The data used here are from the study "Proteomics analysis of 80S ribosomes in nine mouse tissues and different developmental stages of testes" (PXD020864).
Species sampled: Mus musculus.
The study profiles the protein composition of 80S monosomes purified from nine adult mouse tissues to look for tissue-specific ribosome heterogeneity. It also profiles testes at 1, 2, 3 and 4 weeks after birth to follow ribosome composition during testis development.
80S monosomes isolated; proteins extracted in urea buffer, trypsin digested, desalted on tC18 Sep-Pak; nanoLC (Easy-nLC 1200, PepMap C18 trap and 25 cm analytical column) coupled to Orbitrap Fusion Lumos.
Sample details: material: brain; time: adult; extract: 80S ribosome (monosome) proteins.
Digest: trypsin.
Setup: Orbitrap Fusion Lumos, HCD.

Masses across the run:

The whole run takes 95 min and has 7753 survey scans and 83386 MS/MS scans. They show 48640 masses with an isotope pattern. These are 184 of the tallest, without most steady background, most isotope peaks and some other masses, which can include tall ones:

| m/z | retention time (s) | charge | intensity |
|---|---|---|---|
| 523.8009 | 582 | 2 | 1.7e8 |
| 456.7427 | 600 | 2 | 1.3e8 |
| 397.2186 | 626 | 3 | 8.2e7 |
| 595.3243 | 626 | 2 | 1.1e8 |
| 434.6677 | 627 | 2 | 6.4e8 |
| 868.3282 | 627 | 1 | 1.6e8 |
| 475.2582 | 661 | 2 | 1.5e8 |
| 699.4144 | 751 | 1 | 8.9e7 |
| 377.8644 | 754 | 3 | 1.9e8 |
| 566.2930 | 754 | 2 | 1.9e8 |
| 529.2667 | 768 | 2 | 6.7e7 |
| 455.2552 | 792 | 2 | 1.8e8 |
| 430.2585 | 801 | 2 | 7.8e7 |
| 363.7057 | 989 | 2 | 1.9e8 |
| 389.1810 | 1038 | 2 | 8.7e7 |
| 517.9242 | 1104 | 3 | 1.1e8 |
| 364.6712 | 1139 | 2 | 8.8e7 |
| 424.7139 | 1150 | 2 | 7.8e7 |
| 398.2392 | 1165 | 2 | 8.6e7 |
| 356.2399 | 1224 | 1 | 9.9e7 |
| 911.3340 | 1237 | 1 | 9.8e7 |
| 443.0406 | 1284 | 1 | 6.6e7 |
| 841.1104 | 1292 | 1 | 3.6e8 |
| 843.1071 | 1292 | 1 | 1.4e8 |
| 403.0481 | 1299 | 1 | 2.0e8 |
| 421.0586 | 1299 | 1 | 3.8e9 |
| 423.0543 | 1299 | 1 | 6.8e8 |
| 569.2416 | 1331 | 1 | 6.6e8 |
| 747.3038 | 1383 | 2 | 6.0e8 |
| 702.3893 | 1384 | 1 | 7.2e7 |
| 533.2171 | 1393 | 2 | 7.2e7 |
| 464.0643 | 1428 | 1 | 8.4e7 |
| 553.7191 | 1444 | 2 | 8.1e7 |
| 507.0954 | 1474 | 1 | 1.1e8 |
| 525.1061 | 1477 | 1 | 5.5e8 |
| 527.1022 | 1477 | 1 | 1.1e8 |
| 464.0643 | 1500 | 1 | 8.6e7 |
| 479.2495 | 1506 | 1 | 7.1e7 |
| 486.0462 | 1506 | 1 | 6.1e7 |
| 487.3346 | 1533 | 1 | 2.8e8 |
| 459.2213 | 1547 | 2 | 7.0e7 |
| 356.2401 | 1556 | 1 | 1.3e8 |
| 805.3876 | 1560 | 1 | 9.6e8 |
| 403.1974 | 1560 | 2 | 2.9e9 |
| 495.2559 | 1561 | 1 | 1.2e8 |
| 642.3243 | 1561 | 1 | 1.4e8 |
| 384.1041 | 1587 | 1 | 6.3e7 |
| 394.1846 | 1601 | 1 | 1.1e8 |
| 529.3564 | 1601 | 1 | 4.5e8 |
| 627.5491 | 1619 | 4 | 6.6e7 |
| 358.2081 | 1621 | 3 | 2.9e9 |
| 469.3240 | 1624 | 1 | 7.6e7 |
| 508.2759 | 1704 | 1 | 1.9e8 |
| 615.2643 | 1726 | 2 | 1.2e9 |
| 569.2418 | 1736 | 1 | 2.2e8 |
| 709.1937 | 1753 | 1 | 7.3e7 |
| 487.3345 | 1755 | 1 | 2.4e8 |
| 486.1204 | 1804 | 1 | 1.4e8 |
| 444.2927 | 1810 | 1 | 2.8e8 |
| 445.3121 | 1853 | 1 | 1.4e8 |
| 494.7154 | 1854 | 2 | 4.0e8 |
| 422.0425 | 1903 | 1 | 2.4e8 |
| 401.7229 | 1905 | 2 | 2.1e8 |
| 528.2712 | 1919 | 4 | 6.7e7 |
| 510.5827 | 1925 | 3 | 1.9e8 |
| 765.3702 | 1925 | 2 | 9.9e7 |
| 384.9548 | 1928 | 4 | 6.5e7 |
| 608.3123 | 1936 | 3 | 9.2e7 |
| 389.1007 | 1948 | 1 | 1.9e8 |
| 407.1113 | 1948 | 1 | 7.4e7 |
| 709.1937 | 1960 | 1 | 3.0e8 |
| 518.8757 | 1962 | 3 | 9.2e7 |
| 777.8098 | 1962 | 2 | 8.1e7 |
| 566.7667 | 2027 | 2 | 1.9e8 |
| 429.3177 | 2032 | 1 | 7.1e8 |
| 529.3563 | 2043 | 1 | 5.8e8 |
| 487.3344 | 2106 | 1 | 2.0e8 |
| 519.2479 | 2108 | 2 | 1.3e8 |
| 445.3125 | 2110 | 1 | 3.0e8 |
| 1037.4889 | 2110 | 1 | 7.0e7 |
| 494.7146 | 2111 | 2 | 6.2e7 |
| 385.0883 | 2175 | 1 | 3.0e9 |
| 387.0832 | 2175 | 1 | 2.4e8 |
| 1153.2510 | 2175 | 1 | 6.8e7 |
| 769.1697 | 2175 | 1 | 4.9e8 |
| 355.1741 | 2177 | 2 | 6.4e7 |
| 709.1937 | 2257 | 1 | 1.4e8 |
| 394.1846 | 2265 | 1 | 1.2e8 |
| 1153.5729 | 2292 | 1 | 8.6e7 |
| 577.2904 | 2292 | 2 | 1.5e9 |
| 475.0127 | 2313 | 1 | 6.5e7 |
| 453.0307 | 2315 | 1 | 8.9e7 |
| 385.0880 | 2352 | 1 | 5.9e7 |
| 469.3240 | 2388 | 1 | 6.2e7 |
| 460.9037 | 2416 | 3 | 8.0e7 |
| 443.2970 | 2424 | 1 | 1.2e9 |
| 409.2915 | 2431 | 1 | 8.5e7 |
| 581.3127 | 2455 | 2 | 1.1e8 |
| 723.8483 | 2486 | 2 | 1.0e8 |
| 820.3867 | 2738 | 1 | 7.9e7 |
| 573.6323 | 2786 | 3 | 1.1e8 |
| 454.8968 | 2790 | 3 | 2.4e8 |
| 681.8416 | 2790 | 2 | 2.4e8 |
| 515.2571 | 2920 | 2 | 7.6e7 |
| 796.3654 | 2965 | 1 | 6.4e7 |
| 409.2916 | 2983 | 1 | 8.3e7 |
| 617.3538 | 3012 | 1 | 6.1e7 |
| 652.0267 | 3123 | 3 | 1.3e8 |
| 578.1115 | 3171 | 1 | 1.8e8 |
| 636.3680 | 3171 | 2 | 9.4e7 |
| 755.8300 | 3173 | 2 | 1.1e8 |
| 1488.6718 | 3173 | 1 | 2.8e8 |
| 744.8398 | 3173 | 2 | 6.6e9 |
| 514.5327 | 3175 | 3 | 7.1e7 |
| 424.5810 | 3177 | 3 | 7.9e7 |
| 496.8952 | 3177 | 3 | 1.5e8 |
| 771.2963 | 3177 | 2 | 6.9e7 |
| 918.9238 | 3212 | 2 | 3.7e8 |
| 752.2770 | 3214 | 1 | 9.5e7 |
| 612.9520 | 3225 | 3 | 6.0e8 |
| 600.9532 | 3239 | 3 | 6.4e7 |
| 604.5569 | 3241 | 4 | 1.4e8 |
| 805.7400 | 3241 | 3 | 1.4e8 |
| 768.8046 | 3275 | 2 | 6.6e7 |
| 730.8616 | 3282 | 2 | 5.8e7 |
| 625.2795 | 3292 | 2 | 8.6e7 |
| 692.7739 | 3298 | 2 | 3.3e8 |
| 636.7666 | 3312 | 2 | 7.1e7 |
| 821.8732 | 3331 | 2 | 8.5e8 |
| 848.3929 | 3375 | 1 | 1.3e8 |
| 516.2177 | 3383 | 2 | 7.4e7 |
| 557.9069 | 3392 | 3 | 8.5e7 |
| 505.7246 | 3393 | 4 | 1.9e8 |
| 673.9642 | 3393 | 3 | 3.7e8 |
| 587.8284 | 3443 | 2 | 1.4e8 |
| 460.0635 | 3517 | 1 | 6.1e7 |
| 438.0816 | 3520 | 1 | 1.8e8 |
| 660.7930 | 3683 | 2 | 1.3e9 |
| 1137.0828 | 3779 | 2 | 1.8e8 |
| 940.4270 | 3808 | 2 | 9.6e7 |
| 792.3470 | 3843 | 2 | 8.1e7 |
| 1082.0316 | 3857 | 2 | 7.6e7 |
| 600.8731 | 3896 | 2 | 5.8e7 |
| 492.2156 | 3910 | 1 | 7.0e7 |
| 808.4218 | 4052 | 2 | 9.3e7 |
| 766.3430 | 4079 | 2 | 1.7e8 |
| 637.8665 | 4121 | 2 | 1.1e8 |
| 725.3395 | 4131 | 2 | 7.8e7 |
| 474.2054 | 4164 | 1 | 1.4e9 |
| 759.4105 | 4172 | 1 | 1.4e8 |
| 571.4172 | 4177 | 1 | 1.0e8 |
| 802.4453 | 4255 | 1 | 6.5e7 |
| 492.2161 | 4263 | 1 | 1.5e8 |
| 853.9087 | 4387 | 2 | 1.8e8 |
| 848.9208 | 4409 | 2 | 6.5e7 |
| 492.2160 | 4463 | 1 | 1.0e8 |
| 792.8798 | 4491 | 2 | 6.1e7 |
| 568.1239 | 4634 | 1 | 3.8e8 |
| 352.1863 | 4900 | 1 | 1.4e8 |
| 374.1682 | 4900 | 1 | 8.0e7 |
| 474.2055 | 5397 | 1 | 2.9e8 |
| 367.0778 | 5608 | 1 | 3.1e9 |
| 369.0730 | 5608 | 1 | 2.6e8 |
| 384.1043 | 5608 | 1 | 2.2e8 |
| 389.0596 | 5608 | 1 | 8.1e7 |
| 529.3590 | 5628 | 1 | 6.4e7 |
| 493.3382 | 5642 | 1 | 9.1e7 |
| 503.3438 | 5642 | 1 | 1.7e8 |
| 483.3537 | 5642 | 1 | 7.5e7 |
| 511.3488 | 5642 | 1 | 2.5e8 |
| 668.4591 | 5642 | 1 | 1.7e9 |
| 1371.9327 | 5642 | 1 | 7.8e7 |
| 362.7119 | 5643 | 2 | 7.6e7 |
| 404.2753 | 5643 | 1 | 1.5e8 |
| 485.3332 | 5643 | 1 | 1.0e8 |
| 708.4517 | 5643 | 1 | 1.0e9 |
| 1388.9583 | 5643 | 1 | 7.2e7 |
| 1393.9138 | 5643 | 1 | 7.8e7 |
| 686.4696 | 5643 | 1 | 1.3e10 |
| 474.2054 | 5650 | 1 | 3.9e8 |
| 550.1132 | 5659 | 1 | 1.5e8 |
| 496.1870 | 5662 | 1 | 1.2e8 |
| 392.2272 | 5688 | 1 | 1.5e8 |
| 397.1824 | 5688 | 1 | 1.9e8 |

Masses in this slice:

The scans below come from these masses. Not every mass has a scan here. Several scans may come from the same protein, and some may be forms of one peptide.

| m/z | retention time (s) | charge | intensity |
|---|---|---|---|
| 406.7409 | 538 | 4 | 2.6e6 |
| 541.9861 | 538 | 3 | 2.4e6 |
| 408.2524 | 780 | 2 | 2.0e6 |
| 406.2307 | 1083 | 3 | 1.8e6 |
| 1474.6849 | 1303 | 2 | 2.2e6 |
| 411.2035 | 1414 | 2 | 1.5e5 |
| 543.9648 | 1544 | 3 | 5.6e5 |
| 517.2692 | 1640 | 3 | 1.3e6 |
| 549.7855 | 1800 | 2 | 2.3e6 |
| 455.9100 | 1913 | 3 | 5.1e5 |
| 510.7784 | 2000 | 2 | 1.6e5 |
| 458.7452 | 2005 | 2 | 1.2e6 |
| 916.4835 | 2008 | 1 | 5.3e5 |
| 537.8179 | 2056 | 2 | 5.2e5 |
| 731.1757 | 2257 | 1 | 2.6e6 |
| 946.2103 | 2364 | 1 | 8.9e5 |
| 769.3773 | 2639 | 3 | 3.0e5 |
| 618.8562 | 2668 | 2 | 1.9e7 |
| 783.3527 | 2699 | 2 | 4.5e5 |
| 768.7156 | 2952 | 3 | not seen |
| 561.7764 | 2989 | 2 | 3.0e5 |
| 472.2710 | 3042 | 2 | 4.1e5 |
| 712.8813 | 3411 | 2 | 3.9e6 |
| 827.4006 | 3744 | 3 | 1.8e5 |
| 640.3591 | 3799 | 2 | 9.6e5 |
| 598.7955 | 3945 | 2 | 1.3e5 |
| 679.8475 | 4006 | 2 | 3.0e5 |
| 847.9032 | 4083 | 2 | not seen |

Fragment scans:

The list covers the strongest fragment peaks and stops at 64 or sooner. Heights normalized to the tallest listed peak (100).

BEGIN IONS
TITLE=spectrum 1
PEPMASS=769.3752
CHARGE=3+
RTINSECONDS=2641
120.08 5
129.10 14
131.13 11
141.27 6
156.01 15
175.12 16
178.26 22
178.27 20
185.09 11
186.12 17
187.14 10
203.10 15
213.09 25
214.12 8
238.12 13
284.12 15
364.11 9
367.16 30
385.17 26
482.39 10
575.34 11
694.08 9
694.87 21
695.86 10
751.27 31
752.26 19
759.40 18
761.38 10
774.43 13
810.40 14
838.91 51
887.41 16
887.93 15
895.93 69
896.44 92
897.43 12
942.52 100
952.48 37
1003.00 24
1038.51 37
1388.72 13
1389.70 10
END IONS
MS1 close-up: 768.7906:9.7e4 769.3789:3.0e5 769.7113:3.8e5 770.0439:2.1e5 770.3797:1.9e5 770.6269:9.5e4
Plausible peptides:
1. ETATLNC(cam)QSSGSKPAAQLTWR [99%]
Peak assignments:
y1	175.12
a2	203.10
b2-H2O	213.09
b3-H2O	284.12
b4-H2O	385.17
y4	575.34
y13^2	694.87
y6	774.43
y15^2	838.91
y16-NH3^2	887.41
y16^2	895.93
y16^2 isotope	896.44
y8	942.52
y17^2	952.48
y18^2	1003.00
y19^2	1038.51
y13	1388.72

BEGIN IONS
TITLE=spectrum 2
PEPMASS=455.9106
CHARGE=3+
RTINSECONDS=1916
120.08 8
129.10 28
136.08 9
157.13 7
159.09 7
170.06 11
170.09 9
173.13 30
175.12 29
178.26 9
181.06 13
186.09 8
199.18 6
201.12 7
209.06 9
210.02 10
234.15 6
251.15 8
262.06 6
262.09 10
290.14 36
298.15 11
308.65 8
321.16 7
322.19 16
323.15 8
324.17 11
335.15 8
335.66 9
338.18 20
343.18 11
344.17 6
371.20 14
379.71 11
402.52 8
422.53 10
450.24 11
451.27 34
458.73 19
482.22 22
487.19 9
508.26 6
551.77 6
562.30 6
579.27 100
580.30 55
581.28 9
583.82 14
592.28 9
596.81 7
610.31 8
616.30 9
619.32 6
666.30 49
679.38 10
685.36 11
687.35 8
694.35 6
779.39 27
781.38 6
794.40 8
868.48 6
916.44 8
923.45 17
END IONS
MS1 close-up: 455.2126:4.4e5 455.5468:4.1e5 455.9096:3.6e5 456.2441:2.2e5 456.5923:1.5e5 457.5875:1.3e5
Plausible peptides:
1. KWKEDVELYR [99%]
Peak assignments:
imm Y	136.08
imm W	159.09
y1	175.12
b2-NH3	298.15
y2-NH3	321.16
b5-NH3^2	335.66
y2	338.18
b5^2	344.17
prec-NH3^3	450.24
y3	451.27
y4-H2O	562.30
y9-H2O^2	610.31
y9^2	619.32
y5	679.38
b5	687.35
y6	794.40
y7	923.45
Likely interfering peptide: NM(ox)SVHLSPC(cam)FR, charge 3, m/z 455.21; its peaks: b2 262.09, y2 322.19, y3 482.22, y4 579.27, y5 666.30, y6 779.39, y7 916.44

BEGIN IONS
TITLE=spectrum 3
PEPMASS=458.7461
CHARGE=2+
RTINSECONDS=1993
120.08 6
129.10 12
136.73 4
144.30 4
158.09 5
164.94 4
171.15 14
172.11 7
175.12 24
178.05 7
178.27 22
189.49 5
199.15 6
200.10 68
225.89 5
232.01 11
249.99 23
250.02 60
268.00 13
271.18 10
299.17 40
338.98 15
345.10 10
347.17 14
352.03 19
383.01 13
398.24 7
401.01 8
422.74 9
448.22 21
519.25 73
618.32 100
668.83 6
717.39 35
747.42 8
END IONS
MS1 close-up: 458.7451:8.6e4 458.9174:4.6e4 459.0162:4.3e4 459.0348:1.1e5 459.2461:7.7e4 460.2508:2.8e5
Plausible peptides:
1. (carb)-GVVVATGDR [85%]
Peak assignments:
y1-NH3	158.09
int VV-CO	171.15
a2	172.11
y1	175.12
int VV	199.15
b2	200.10
a3	271.18
b3	299.17
y3	347.17
b4	398.24
y4	448.22
y5	519.25
y6	618.32
y7	717.39

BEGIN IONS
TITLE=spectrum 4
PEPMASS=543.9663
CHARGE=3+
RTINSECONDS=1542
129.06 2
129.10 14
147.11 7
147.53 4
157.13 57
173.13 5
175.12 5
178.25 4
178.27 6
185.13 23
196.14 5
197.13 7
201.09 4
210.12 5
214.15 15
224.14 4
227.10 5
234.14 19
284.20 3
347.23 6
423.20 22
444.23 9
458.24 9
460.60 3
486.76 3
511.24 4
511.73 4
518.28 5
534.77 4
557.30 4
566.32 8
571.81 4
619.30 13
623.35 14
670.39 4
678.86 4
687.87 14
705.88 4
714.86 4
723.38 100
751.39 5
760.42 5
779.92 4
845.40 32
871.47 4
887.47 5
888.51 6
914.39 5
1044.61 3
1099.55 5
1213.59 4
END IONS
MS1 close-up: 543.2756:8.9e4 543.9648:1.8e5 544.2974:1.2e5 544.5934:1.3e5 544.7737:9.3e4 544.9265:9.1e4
Plausible peptides:
1. ALAENSGVKANEVISK [99%]
Peak assignments:
y1-H2O	129.10
y1	147.11
a2	157.13
b2	185.13
int AE	201.09
y2	234.14
y3	347.23
y11^2	566.32
y12^2	623.35
y13-H2O^2	678.86
y13^2	687.87
y14-NH3^2	714.86
y14^2	723.38
y7	760.42
y15^2	779.92
y8	888.51
y10	1044.61

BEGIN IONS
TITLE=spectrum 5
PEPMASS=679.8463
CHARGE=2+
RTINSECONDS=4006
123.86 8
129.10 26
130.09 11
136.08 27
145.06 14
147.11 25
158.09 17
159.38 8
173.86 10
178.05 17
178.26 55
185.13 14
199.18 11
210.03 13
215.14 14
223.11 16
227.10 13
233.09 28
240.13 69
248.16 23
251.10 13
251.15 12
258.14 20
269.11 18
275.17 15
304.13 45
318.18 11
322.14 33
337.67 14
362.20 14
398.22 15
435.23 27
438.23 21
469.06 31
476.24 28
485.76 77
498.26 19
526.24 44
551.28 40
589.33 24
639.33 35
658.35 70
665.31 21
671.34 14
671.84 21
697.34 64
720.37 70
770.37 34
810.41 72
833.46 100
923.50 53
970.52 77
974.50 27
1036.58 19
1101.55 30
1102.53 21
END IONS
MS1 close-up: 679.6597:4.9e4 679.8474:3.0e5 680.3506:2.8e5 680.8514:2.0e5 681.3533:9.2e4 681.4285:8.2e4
Plausible peptides:
1. (carb)-TIMHLMINNTK [90%]
Peak assignments:
y1-H2O	129.10
y1-NH3	130.09
b1	145.06
y1	147.11
b2-H2O	240.13
y2	248.16
int HL	251.15
b2	258.14
int MH	269.11
y3	362.20
y4	476.24
y8^2	485.76
b4	526.24
y9^2	551.28
y5	589.33
b5	639.33
prec-NH3^2	671.34
prec-NH3^2 isotope	671.84
y6	720.37
b6	770.37
y7	833.46
y8	970.52
y9	1101.55

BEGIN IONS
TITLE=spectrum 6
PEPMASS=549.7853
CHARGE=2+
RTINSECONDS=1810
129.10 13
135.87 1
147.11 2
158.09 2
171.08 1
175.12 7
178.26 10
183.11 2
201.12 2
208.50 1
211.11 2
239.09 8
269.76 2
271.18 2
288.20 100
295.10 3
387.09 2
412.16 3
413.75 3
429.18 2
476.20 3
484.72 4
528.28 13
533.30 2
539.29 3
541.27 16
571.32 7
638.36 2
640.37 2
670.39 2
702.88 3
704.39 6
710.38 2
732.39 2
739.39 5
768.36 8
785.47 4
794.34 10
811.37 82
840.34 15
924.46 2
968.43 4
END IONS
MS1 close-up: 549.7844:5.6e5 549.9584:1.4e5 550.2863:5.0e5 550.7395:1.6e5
Plausible peptides:
1. (carb)-GGDRVPADLR [60%]
2. (carb)-GGDRVPADIR [25%]
These differ only by I and L, which have the same mass.
Peak assignments for the first candidate:
y1-NH3	158.09
y1	175.12
y2-NH3	271.18
y2	288.20
b4-NH3	412.16
y7^2	413.75
b4	429.18
prec-NH3^2	541.27
y5	571.32
y6	670.39
b8-NH3	794.34
b8	811.37
b9	924.46

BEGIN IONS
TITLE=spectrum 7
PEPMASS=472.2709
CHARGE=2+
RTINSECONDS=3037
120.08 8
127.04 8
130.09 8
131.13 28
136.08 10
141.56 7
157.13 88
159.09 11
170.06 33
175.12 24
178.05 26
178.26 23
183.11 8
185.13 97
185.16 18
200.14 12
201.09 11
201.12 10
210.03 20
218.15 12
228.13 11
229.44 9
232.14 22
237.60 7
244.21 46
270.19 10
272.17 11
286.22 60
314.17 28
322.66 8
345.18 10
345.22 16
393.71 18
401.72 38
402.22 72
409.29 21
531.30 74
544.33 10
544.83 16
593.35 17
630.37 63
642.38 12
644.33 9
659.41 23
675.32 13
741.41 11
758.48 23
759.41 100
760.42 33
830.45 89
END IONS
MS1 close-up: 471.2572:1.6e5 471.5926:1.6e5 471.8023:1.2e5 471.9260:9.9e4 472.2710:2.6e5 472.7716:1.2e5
Plausible peptides:
1. IAEVWIGR [99%]
Peak assignments:
a2	157.13
imm W	159.09
y1	175.12
b2	185.13
int AE	201.09
y2	232.14
b3	314.17
y3	345.22
y4	531.30
y5	630.37
y6-H2O	741.41
y6	759.41
y7	830.45

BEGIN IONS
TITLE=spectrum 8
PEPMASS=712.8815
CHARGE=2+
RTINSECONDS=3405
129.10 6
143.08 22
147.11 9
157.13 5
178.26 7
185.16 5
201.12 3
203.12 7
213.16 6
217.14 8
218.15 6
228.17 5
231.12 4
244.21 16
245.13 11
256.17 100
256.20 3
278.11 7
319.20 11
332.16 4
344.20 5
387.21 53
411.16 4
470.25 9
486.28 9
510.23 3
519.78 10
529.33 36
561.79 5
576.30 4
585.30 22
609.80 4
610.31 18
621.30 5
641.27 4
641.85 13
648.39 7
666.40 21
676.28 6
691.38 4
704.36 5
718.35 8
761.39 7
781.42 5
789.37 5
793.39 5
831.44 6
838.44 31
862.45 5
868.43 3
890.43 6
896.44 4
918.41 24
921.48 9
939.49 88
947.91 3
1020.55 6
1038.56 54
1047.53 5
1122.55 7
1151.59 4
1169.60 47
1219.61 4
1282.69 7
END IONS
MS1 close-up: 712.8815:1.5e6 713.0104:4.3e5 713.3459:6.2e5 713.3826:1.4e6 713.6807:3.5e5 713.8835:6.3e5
Plausible peptides:
1. (carb)-VIMVTGDHPITAK [85%]
Peak assignments:
y1-H2O	129.10
b1	143.08
y1	147.11
y2-NH3	201.12
int MV-CO	203.12
int IM-CO	217.14
y2	218.15
a2	228.17
int MV	231.12
int IM	245.13
b2	256.17
y3	319.20
int MVT	332.16
int IMV	344.20
b3	387.21
int TGDH	411.16
y9^2	470.25
b4	486.28
y10^2	519.78
y5	529.33
y11-H2O^2	576.30
y11^2	585.30
y12^2	641.85
y6-H2O	648.39
y6	666.40
prec-NH3^2	704.36
y7	781.42
y8	838.44
a8	868.43
b8	896.44
y9-H2O	921.48
y9	939.49
y10-H2O	1020.55
y10	1038.56
y11-H2O	1151.59
y11	1169.60
y12	1282.69

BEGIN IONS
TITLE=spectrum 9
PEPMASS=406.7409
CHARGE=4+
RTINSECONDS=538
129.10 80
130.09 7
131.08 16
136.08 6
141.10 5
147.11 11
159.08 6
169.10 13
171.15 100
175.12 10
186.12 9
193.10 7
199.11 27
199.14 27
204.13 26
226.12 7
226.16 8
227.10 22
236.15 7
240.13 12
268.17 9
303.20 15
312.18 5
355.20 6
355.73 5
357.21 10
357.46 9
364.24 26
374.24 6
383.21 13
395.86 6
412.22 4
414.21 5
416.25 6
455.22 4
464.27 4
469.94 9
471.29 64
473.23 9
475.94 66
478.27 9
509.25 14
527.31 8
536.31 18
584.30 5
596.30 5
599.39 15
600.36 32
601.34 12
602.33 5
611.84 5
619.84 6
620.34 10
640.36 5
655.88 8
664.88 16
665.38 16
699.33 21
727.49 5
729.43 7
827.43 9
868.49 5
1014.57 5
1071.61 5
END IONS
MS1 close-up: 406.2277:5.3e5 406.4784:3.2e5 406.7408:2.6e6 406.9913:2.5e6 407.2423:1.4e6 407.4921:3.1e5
Plausible peptides:
1. VVPEKGTADKKPAVGK [99%]
Peak assignments:
y1-H2O	129.10
y1-NH3	130.09
int GT-CO	131.08
int PA-CO	141.10
y1	147.11
int GT	159.08
int PA	169.10
a2	171.15
y2-H2O	186.12
int PE-CO	199.11
b2	199.14
y2	204.13
int KP	226.16
int PE	227.10
y5^2	236.15
b5-H2O^2	268.17
y3	303.20
int PEK	355.20
y7-NH3^2	355.73
y4-NH3	357.21
y7^2	364.24
y4	374.24
b8-NH3^2	383.21
int PEKG	412.22
y5	471.29
y14^3	475.94
y11-H2O^2	527.31
y11^2	536.31
int PEKGTA	584.30
y6	599.39
y12^2	600.36
y13-H2O^2	655.88
y13^2	664.88
y13^2 isotope	665.38
y7	727.49
y11	1071.61

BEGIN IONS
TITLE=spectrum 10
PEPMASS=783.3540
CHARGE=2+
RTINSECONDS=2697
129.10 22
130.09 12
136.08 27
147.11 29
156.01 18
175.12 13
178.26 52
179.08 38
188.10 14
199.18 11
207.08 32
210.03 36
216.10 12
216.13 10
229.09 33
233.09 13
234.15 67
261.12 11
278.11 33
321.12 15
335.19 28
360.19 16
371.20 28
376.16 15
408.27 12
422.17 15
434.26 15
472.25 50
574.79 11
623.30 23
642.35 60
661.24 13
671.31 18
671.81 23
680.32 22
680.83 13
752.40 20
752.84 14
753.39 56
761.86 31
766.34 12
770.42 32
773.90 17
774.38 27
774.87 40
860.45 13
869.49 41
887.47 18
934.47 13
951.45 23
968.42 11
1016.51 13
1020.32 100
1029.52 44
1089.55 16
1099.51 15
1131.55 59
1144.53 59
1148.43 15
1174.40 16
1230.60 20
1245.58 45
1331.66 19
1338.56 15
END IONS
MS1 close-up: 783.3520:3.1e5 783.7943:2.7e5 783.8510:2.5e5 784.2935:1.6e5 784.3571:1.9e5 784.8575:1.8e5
Plausible peptides:
1. (carb)-YNTDC(cam)VQGLTHSK [90%]
Peak assignments:
y1-H2O	129.10
y1-NH3	130.09
imm Y	136.08
y1	147.11
a1	179.08
int NT-CO	188.10
b1	207.08
int NT	216.10
y2-H2O	216.13
y2	234.15
b2	321.12
y3	371.20
b3	422.17
y4	472.25
y11^2	623.30
y6	642.35
y12-H2O^2	671.31
y12-NH3^2	671.81
y12^2	680.32
y7-H2O	752.40
y7-NH3	753.39
y7	770.42
y8	869.49
y9	1029.52
y10	1144.53
y11	1245.58

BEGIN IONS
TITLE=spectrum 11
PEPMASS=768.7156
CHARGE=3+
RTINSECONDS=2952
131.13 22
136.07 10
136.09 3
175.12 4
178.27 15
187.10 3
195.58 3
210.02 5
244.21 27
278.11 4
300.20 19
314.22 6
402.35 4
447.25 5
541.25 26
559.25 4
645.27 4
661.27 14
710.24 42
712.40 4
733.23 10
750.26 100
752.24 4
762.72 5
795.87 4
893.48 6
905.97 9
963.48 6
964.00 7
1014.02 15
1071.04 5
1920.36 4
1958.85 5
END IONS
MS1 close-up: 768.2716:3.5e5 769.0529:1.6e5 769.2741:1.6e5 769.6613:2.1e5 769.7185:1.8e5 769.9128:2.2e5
Plausible peptides:
1. YNTDC(cam)VQGLTHSKAQEILAR [90%]
Peak assignments:
imm Y	136.07
y1	175.12
b2	278.11
b11^2	645.27
y13^2	712.40
prec-H2O^3	762.72
y16^2	905.97
y17^2	963.48
y18^2	1014.02
y19^2	1071.04

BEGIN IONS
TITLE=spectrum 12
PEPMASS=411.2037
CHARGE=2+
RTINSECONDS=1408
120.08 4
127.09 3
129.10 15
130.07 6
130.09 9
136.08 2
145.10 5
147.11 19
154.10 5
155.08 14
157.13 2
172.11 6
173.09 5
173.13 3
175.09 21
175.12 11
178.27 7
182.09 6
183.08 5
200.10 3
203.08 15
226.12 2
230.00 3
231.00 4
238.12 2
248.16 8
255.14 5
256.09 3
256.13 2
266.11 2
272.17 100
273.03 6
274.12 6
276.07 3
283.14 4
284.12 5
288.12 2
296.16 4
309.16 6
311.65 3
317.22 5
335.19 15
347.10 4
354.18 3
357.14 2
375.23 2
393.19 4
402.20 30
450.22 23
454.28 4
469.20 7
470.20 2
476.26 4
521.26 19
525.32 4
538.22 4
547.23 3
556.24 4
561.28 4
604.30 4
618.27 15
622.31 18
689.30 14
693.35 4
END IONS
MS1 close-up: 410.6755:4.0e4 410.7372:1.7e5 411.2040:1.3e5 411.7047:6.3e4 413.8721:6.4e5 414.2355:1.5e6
Plausible peptides:
1. QATADSTK [99%]
Peak assignments:
y1-H2O	129.10
y1-NH3	130.09
y1	147.11
a2	172.11
b2-H2O	182.09
b2-NH3	183.08
b2	200.10
y2	248.16
b3-H2O	283.14
b3-NH3	284.12
int TAD	288.12
y6^2	311.65
y3	335.19
b4-H2O	354.18
prec-H2O^2	402.20
y4	450.22
b5-H2O	469.20
y5	521.26
b6-H2O	556.24
y6-H2O	604.30
y6	622.31
y7	693.35

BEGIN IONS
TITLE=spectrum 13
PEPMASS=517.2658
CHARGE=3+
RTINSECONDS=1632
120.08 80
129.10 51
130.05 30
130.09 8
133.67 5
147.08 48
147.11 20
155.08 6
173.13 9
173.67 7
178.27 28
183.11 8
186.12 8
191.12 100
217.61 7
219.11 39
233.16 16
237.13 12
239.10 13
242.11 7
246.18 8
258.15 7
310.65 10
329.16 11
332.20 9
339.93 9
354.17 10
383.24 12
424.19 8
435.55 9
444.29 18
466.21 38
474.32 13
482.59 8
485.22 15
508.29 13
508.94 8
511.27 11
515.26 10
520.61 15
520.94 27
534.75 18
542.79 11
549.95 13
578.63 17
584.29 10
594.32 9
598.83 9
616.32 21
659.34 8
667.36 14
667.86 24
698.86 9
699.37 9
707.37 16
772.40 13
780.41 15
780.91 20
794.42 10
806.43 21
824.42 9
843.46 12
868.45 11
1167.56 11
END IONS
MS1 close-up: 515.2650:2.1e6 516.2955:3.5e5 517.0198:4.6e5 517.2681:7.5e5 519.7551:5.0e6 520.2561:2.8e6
Plausible peptides:
1. (carb)-ERHPGSFDVVHVK [30%]
Peak assignments:
imm F	120.08
y1-H2O	129.10
y1-NH3	130.09
y1	147.11
int PGS	242.11
y2	246.18
b5^2	310.65
b2	329.16
b6^2	354.17
y3	383.24
b3	466.21
b8^2	485.22
prec-H2O^3	511.27
b9^2	534.75
y10^2	542.79
b10^2	584.29
y7	843.46
b10	1167.56

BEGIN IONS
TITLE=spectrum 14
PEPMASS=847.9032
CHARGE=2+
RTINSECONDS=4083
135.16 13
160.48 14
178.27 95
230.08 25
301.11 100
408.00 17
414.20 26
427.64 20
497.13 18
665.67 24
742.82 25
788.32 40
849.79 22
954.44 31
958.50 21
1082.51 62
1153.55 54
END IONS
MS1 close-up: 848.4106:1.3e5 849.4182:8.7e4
Plausible peptides:
1. (carb)-ADALQAGASQFESSAAK [35%]
Peak assignments:
b2	230.08
b3	301.11
b4	414.20
y9	954.44
y11	1082.51
y12	1153.55

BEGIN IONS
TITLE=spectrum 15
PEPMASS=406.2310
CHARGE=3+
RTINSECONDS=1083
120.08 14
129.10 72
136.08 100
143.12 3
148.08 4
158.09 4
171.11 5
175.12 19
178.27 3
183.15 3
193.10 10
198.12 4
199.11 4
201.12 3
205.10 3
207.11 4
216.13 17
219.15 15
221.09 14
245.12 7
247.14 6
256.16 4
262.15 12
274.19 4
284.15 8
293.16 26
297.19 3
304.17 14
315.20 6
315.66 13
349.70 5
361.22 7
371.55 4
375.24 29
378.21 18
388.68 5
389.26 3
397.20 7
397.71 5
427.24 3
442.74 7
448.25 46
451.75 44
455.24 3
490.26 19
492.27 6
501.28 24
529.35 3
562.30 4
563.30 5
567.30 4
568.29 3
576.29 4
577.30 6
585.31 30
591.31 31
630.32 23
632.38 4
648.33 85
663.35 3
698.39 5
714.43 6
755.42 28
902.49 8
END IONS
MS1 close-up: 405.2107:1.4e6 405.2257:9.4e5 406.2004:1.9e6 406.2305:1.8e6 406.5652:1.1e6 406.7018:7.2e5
Plausible peptides:
1. SKVFGLHSVSR [99%]
Peak assignments:
imm F	120.08
int GL-CO	143.12
y1-NH3	158.09
int GL	171.11
y1	175.12
b2-H2O	198.12
b2-NH3	199.11
int FG	205.10
b2	216.13
int VF-CO	219.15
y2-NH3	245.12
int VF	247.14
y2	262.15
y5-H2O^2	284.15
y5^2	293.16
b3-H2O	297.19
int VFG	304.17
b3	315.20
y6^2	349.70
y3	361.22
y7^2	378.21
y8-H2O^2	442.74
y4	448.25
y8^2	451.75
int FGLH	455.24
y9-H2O^2	492.27
y9^2	501.28
y5-H2O	567.30
y5	585.31
b6	632.38
y6	698.39
y7	755.42
y8	902.49

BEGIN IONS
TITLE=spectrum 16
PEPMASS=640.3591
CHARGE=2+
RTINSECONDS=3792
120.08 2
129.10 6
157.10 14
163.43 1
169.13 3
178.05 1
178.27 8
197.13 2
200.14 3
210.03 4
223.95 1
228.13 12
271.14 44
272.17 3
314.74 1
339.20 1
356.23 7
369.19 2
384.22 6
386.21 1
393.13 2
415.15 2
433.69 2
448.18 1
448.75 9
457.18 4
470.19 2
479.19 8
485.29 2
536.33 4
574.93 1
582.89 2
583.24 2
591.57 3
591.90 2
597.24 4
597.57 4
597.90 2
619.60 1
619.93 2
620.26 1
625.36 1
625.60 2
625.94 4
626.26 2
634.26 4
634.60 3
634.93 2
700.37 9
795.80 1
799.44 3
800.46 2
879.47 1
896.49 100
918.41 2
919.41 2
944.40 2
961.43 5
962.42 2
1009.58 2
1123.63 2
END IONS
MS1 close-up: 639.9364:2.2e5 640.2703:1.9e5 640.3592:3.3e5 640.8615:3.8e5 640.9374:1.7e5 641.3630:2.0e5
Plausible peptides:
1. (carb)-LNIPVSQVNPR [90%]
Peak assignments:
a1	129.10
b1	157.10
int PV-CO	169.13
int PV	197.13
int NI-CO	200.14
int NI	228.13
b2	271.14
y2	272.17
a3	356.23
y3-NH3	369.19
b3	384.22
y3	386.21
y8^2	448.75
y4	485.29
y6	700.37
y7	799.44
y8-NH3	879.47
y8	896.49
y9	1009.58
y10	1123.63

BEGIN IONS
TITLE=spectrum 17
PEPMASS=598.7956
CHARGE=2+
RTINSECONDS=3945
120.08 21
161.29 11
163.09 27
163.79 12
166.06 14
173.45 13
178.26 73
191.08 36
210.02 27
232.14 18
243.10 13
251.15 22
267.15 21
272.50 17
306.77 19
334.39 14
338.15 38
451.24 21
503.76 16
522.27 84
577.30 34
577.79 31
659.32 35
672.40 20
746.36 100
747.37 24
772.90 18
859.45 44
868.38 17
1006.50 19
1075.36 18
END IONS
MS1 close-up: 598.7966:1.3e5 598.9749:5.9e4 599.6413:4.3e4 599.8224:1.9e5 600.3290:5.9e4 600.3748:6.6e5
Plausible peptides:
1. (carb)-FFLSHPSYR [90%]
Peak assignments:
imm F	120.08
a1	163.09
b1	191.08
b2	338.15
b3	451.24
y8^2	503.76
y4	522.27
y5	659.32
y6	746.36
y7	859.45
y8	1006.50

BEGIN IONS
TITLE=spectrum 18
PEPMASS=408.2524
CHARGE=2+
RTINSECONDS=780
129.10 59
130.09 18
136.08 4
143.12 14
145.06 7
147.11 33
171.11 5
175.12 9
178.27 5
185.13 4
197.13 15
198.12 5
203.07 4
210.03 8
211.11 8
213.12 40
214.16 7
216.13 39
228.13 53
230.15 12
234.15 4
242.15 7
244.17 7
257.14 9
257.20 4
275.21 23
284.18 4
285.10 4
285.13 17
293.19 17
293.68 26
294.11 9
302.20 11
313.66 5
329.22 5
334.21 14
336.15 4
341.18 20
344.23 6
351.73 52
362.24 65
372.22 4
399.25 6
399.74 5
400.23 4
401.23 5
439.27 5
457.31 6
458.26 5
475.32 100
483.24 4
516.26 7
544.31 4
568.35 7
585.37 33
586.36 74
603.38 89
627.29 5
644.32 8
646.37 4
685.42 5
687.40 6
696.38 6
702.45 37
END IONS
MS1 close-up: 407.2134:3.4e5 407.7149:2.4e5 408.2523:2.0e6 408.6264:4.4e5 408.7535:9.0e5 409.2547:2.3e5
Plausible peptides:
1. (ac)-AVQISKK [99%]
Peak assignments:
y1-H2O	129.10
y1-NH3	130.09
y1	147.11
a2	185.13
int SK-H2O	198.12
b2	213.12
int QI-CO	214.16
int SK	216.13
int VQ	228.13
int QI	242.15
y2-H2O	257.20
y2	275.21
y5-H2O^2	293.19
y5-NH3^2	293.68
y5^2	302.20
int ISK	329.22
b3	341.18
y3-H2O	344.23
y6^2	351.73
y3	362.24
prec-H2O^2	399.25
prec-NH3^2	399.74
y4-H2O	457.31
y4	475.32
y5-H2O	585.37
y5-NH3	586.36
y5	603.38
y6-NH3	685.42
y6	702.45

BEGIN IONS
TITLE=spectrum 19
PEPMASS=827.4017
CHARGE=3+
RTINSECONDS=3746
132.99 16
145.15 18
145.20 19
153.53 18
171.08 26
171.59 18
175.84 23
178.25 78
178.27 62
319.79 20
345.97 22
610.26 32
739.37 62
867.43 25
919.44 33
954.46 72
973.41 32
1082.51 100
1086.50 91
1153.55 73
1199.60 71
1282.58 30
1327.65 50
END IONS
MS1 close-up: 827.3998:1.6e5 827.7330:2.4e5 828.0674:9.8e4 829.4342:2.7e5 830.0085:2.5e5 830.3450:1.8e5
Plausible peptides:
1. LSELDDRADALQAGASQFESSAAK [90%]
Peak assignments:
y7	739.37
y8	867.43
y9	954.46
y11	1082.51
b10	1086.50
y12	1153.55
b11	1199.60
b12	1327.65

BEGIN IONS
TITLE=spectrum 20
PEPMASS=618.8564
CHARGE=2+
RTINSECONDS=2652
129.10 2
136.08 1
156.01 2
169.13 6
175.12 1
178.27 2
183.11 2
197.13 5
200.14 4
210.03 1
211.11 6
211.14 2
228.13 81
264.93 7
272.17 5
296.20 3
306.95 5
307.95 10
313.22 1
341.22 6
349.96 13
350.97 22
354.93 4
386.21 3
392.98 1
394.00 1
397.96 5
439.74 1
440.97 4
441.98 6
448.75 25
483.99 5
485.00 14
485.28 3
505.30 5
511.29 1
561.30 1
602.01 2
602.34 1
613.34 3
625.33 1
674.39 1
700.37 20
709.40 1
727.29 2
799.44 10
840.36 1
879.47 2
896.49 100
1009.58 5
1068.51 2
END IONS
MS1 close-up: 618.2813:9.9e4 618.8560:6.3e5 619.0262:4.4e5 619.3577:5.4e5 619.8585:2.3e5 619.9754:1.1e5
Against scan 16, the neutral mass is about 43.01 Da lighter. The peaks in common include scan 16's y2, y3, y4, y6, y7, y8, y8^2 and y9. Shifted by that mass: that scan's b2 to 228.13, b3 to 341.22.
Plausible peptides:
1. LNIPVSQVNPR [99%]
Peak assignments:
int PV-CO	169.13
y1	175.12
int PV	197.13
a2	200.14
b2-NH3	211.11
int IP	211.14
b2	228.13
y2	272.17
a3	313.22
b3	341.22
y3	386.21
y8-H2O^2	439.74
y8^2	448.75
y4	485.28
y9^2	505.30
int PVSQV	511.29
y5	613.34
int PVSQVN	625.33
y6	700.37
y7	799.44
y8-NH3	879.47
y8	896.49
y9	1009.58

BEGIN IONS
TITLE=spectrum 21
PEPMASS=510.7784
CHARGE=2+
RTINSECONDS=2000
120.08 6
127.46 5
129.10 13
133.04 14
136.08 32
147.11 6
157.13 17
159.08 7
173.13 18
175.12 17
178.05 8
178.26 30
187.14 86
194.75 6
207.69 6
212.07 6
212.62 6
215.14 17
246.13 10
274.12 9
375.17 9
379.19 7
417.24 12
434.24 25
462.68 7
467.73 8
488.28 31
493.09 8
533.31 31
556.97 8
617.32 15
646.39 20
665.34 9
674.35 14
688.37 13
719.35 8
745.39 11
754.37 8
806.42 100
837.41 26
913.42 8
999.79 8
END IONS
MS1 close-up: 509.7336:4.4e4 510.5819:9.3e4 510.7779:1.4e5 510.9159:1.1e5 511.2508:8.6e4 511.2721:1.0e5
Plausible peptides:
1. TIC(cam)LVTGTR [99%]
Peak assignments:
imm C(cam)	133.04
int TG	159.08
y1	175.12
a2	187.14
b2	215.14
int IC(cam)-CO	246.13
int IC(cam)	274.12
b3	375.17
y4	434.24
y5	533.31
y6	646.39
b6	688.37
b7	745.39
y7	806.42

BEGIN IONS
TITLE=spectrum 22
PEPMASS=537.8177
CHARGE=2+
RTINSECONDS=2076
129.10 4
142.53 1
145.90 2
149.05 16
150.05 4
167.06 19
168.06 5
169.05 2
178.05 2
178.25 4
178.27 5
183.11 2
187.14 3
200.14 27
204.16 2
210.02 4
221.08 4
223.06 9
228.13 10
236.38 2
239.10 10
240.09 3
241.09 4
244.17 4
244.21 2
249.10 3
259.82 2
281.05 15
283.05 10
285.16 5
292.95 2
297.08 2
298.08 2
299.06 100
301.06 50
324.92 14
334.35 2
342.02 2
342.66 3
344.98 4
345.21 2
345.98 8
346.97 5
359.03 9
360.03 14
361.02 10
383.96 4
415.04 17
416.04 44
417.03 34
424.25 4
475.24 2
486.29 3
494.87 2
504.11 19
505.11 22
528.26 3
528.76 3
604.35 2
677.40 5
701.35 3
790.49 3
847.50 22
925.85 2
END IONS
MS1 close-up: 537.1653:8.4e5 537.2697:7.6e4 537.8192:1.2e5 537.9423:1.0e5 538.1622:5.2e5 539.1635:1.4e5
Plausible peptides:
1. NIGLGFKTPK [90%]
Peak assignments:
y1-H2O	129.10
a2	200.14
b2	228.13
y2	244.17
b3	285.16
y3	345.21
y8^2	424.25
y6	677.40
y7	790.49
y8	847.50

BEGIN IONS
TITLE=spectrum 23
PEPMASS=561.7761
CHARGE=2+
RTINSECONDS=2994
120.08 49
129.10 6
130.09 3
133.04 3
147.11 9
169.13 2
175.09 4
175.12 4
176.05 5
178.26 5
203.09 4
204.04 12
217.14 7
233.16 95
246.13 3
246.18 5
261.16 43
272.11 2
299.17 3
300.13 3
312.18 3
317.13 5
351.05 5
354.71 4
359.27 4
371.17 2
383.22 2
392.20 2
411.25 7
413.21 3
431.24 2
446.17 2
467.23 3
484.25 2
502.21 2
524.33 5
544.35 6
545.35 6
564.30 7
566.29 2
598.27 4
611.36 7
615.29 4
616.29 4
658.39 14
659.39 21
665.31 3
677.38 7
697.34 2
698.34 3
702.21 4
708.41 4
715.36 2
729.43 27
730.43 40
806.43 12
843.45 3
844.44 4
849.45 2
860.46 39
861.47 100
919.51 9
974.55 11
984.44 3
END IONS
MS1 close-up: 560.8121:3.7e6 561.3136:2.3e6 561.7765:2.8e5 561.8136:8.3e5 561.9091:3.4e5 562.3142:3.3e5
Plausible peptides:
1. (carb)-C(cam)IELSSGSVK [40%]
Peak assignments:
y1-H2O	129.10
y1-NH3	130.09
imm C(cam)	133.04
y1	147.11
a1	176.05
b1	204.04
y2	246.18
b2	317.13
b3	446.17
y6	564.30
y7	677.38
y8	806.43
y9	919.51

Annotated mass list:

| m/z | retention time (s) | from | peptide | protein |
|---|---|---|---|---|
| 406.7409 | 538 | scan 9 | VVPEKGTADKKPAVGK | Rpl4 |
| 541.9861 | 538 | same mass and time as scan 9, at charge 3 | VVPEKGTADKKPAVGK | Rpl4 |
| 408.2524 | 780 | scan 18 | (ac)-AVQISKK | Rps3 |
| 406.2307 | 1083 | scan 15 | SKVFGLHSVSR | Crmp1 |
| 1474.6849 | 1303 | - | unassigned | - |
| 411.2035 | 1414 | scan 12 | QATADSTK | Rtn1 |
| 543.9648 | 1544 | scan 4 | ALAENSGVKANEVISK | Cct8 |
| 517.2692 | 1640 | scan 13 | (carb)-ERHPGSFDVVHVK (only a guess) | Rps4x, if the peptide is right |
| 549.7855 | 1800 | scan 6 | (carb)-GGDRVPADLR (I or L uncertain) | Atp1a3 (or a close relative) |
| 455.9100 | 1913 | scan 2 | KWKEDVELYR | Apoa1 |
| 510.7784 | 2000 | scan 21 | TIC(cam)LVTGTR | Fam234b |
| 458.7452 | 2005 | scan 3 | (carb)-GVVVATGDR | Atp1a3 |
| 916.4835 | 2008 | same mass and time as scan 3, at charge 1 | (carb)-GVVVATGDR | Atp1a3 |
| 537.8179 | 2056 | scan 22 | NIGLGFKTPK | Rps11 |
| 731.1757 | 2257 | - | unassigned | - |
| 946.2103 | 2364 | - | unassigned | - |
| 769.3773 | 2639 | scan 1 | ETATLNC(cam)QSSGSKPAAQLTWR | Cadm3 |
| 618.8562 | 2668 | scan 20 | LNIPVSQVNPR | Atp1a3 (or a close relative) |
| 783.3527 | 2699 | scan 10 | (carb)-YNTDC(cam)VQGLTHSK | Atp1a3 |
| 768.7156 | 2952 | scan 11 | YNTDC(cam)VQGLTHSKAQEILAR | Atp1a3 |
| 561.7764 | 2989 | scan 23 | (carb)-C(cam)IELSSGSVK (only a guess) | Atp1a3, if the peptide is right |
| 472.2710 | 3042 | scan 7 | IAEVWIGR | Purg |
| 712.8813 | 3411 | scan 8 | (carb)-VIMVTGDHPITAK | Atp1a3 (or a close relative) |
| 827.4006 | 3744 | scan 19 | LSELDDRADALQAGASQFESSAAK | Vamp1 |
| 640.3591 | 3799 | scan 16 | (carb)-LNIPVSQVNPR | Atp1a3 (or a close relative) |
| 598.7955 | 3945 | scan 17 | (carb)-FFLSHPSYR | Dnm1 |
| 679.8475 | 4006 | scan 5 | (carb)-TIMHLMINNTK | Dnm1 (or a close relative) |
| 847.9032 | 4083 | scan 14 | (carb)-ADALQAGASQFESSAAK (only a guess) | Vamp1, if the peptide is right |

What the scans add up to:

- Scans 3, 6, 8, 10, 11, 16 and 20: 6 peptides of Sodium/potassium-transporting ATPase subunit alpha-3 (Atp1a3, Q6PIC6). These scans cover residues 45-64, 185-194, 246-254, 603-615 and 638-648 of its 1013 residues. 3 of the peptides could also come from a close relative. Scan 23 may belong here too.
- Scans 5 and 17: 2 peptides of Dynamin-1 (Dnm1, P39053). These scans cover residues 258-266 and 684-694 of its 867 residues. 1 of the peptides could also come from a close relative.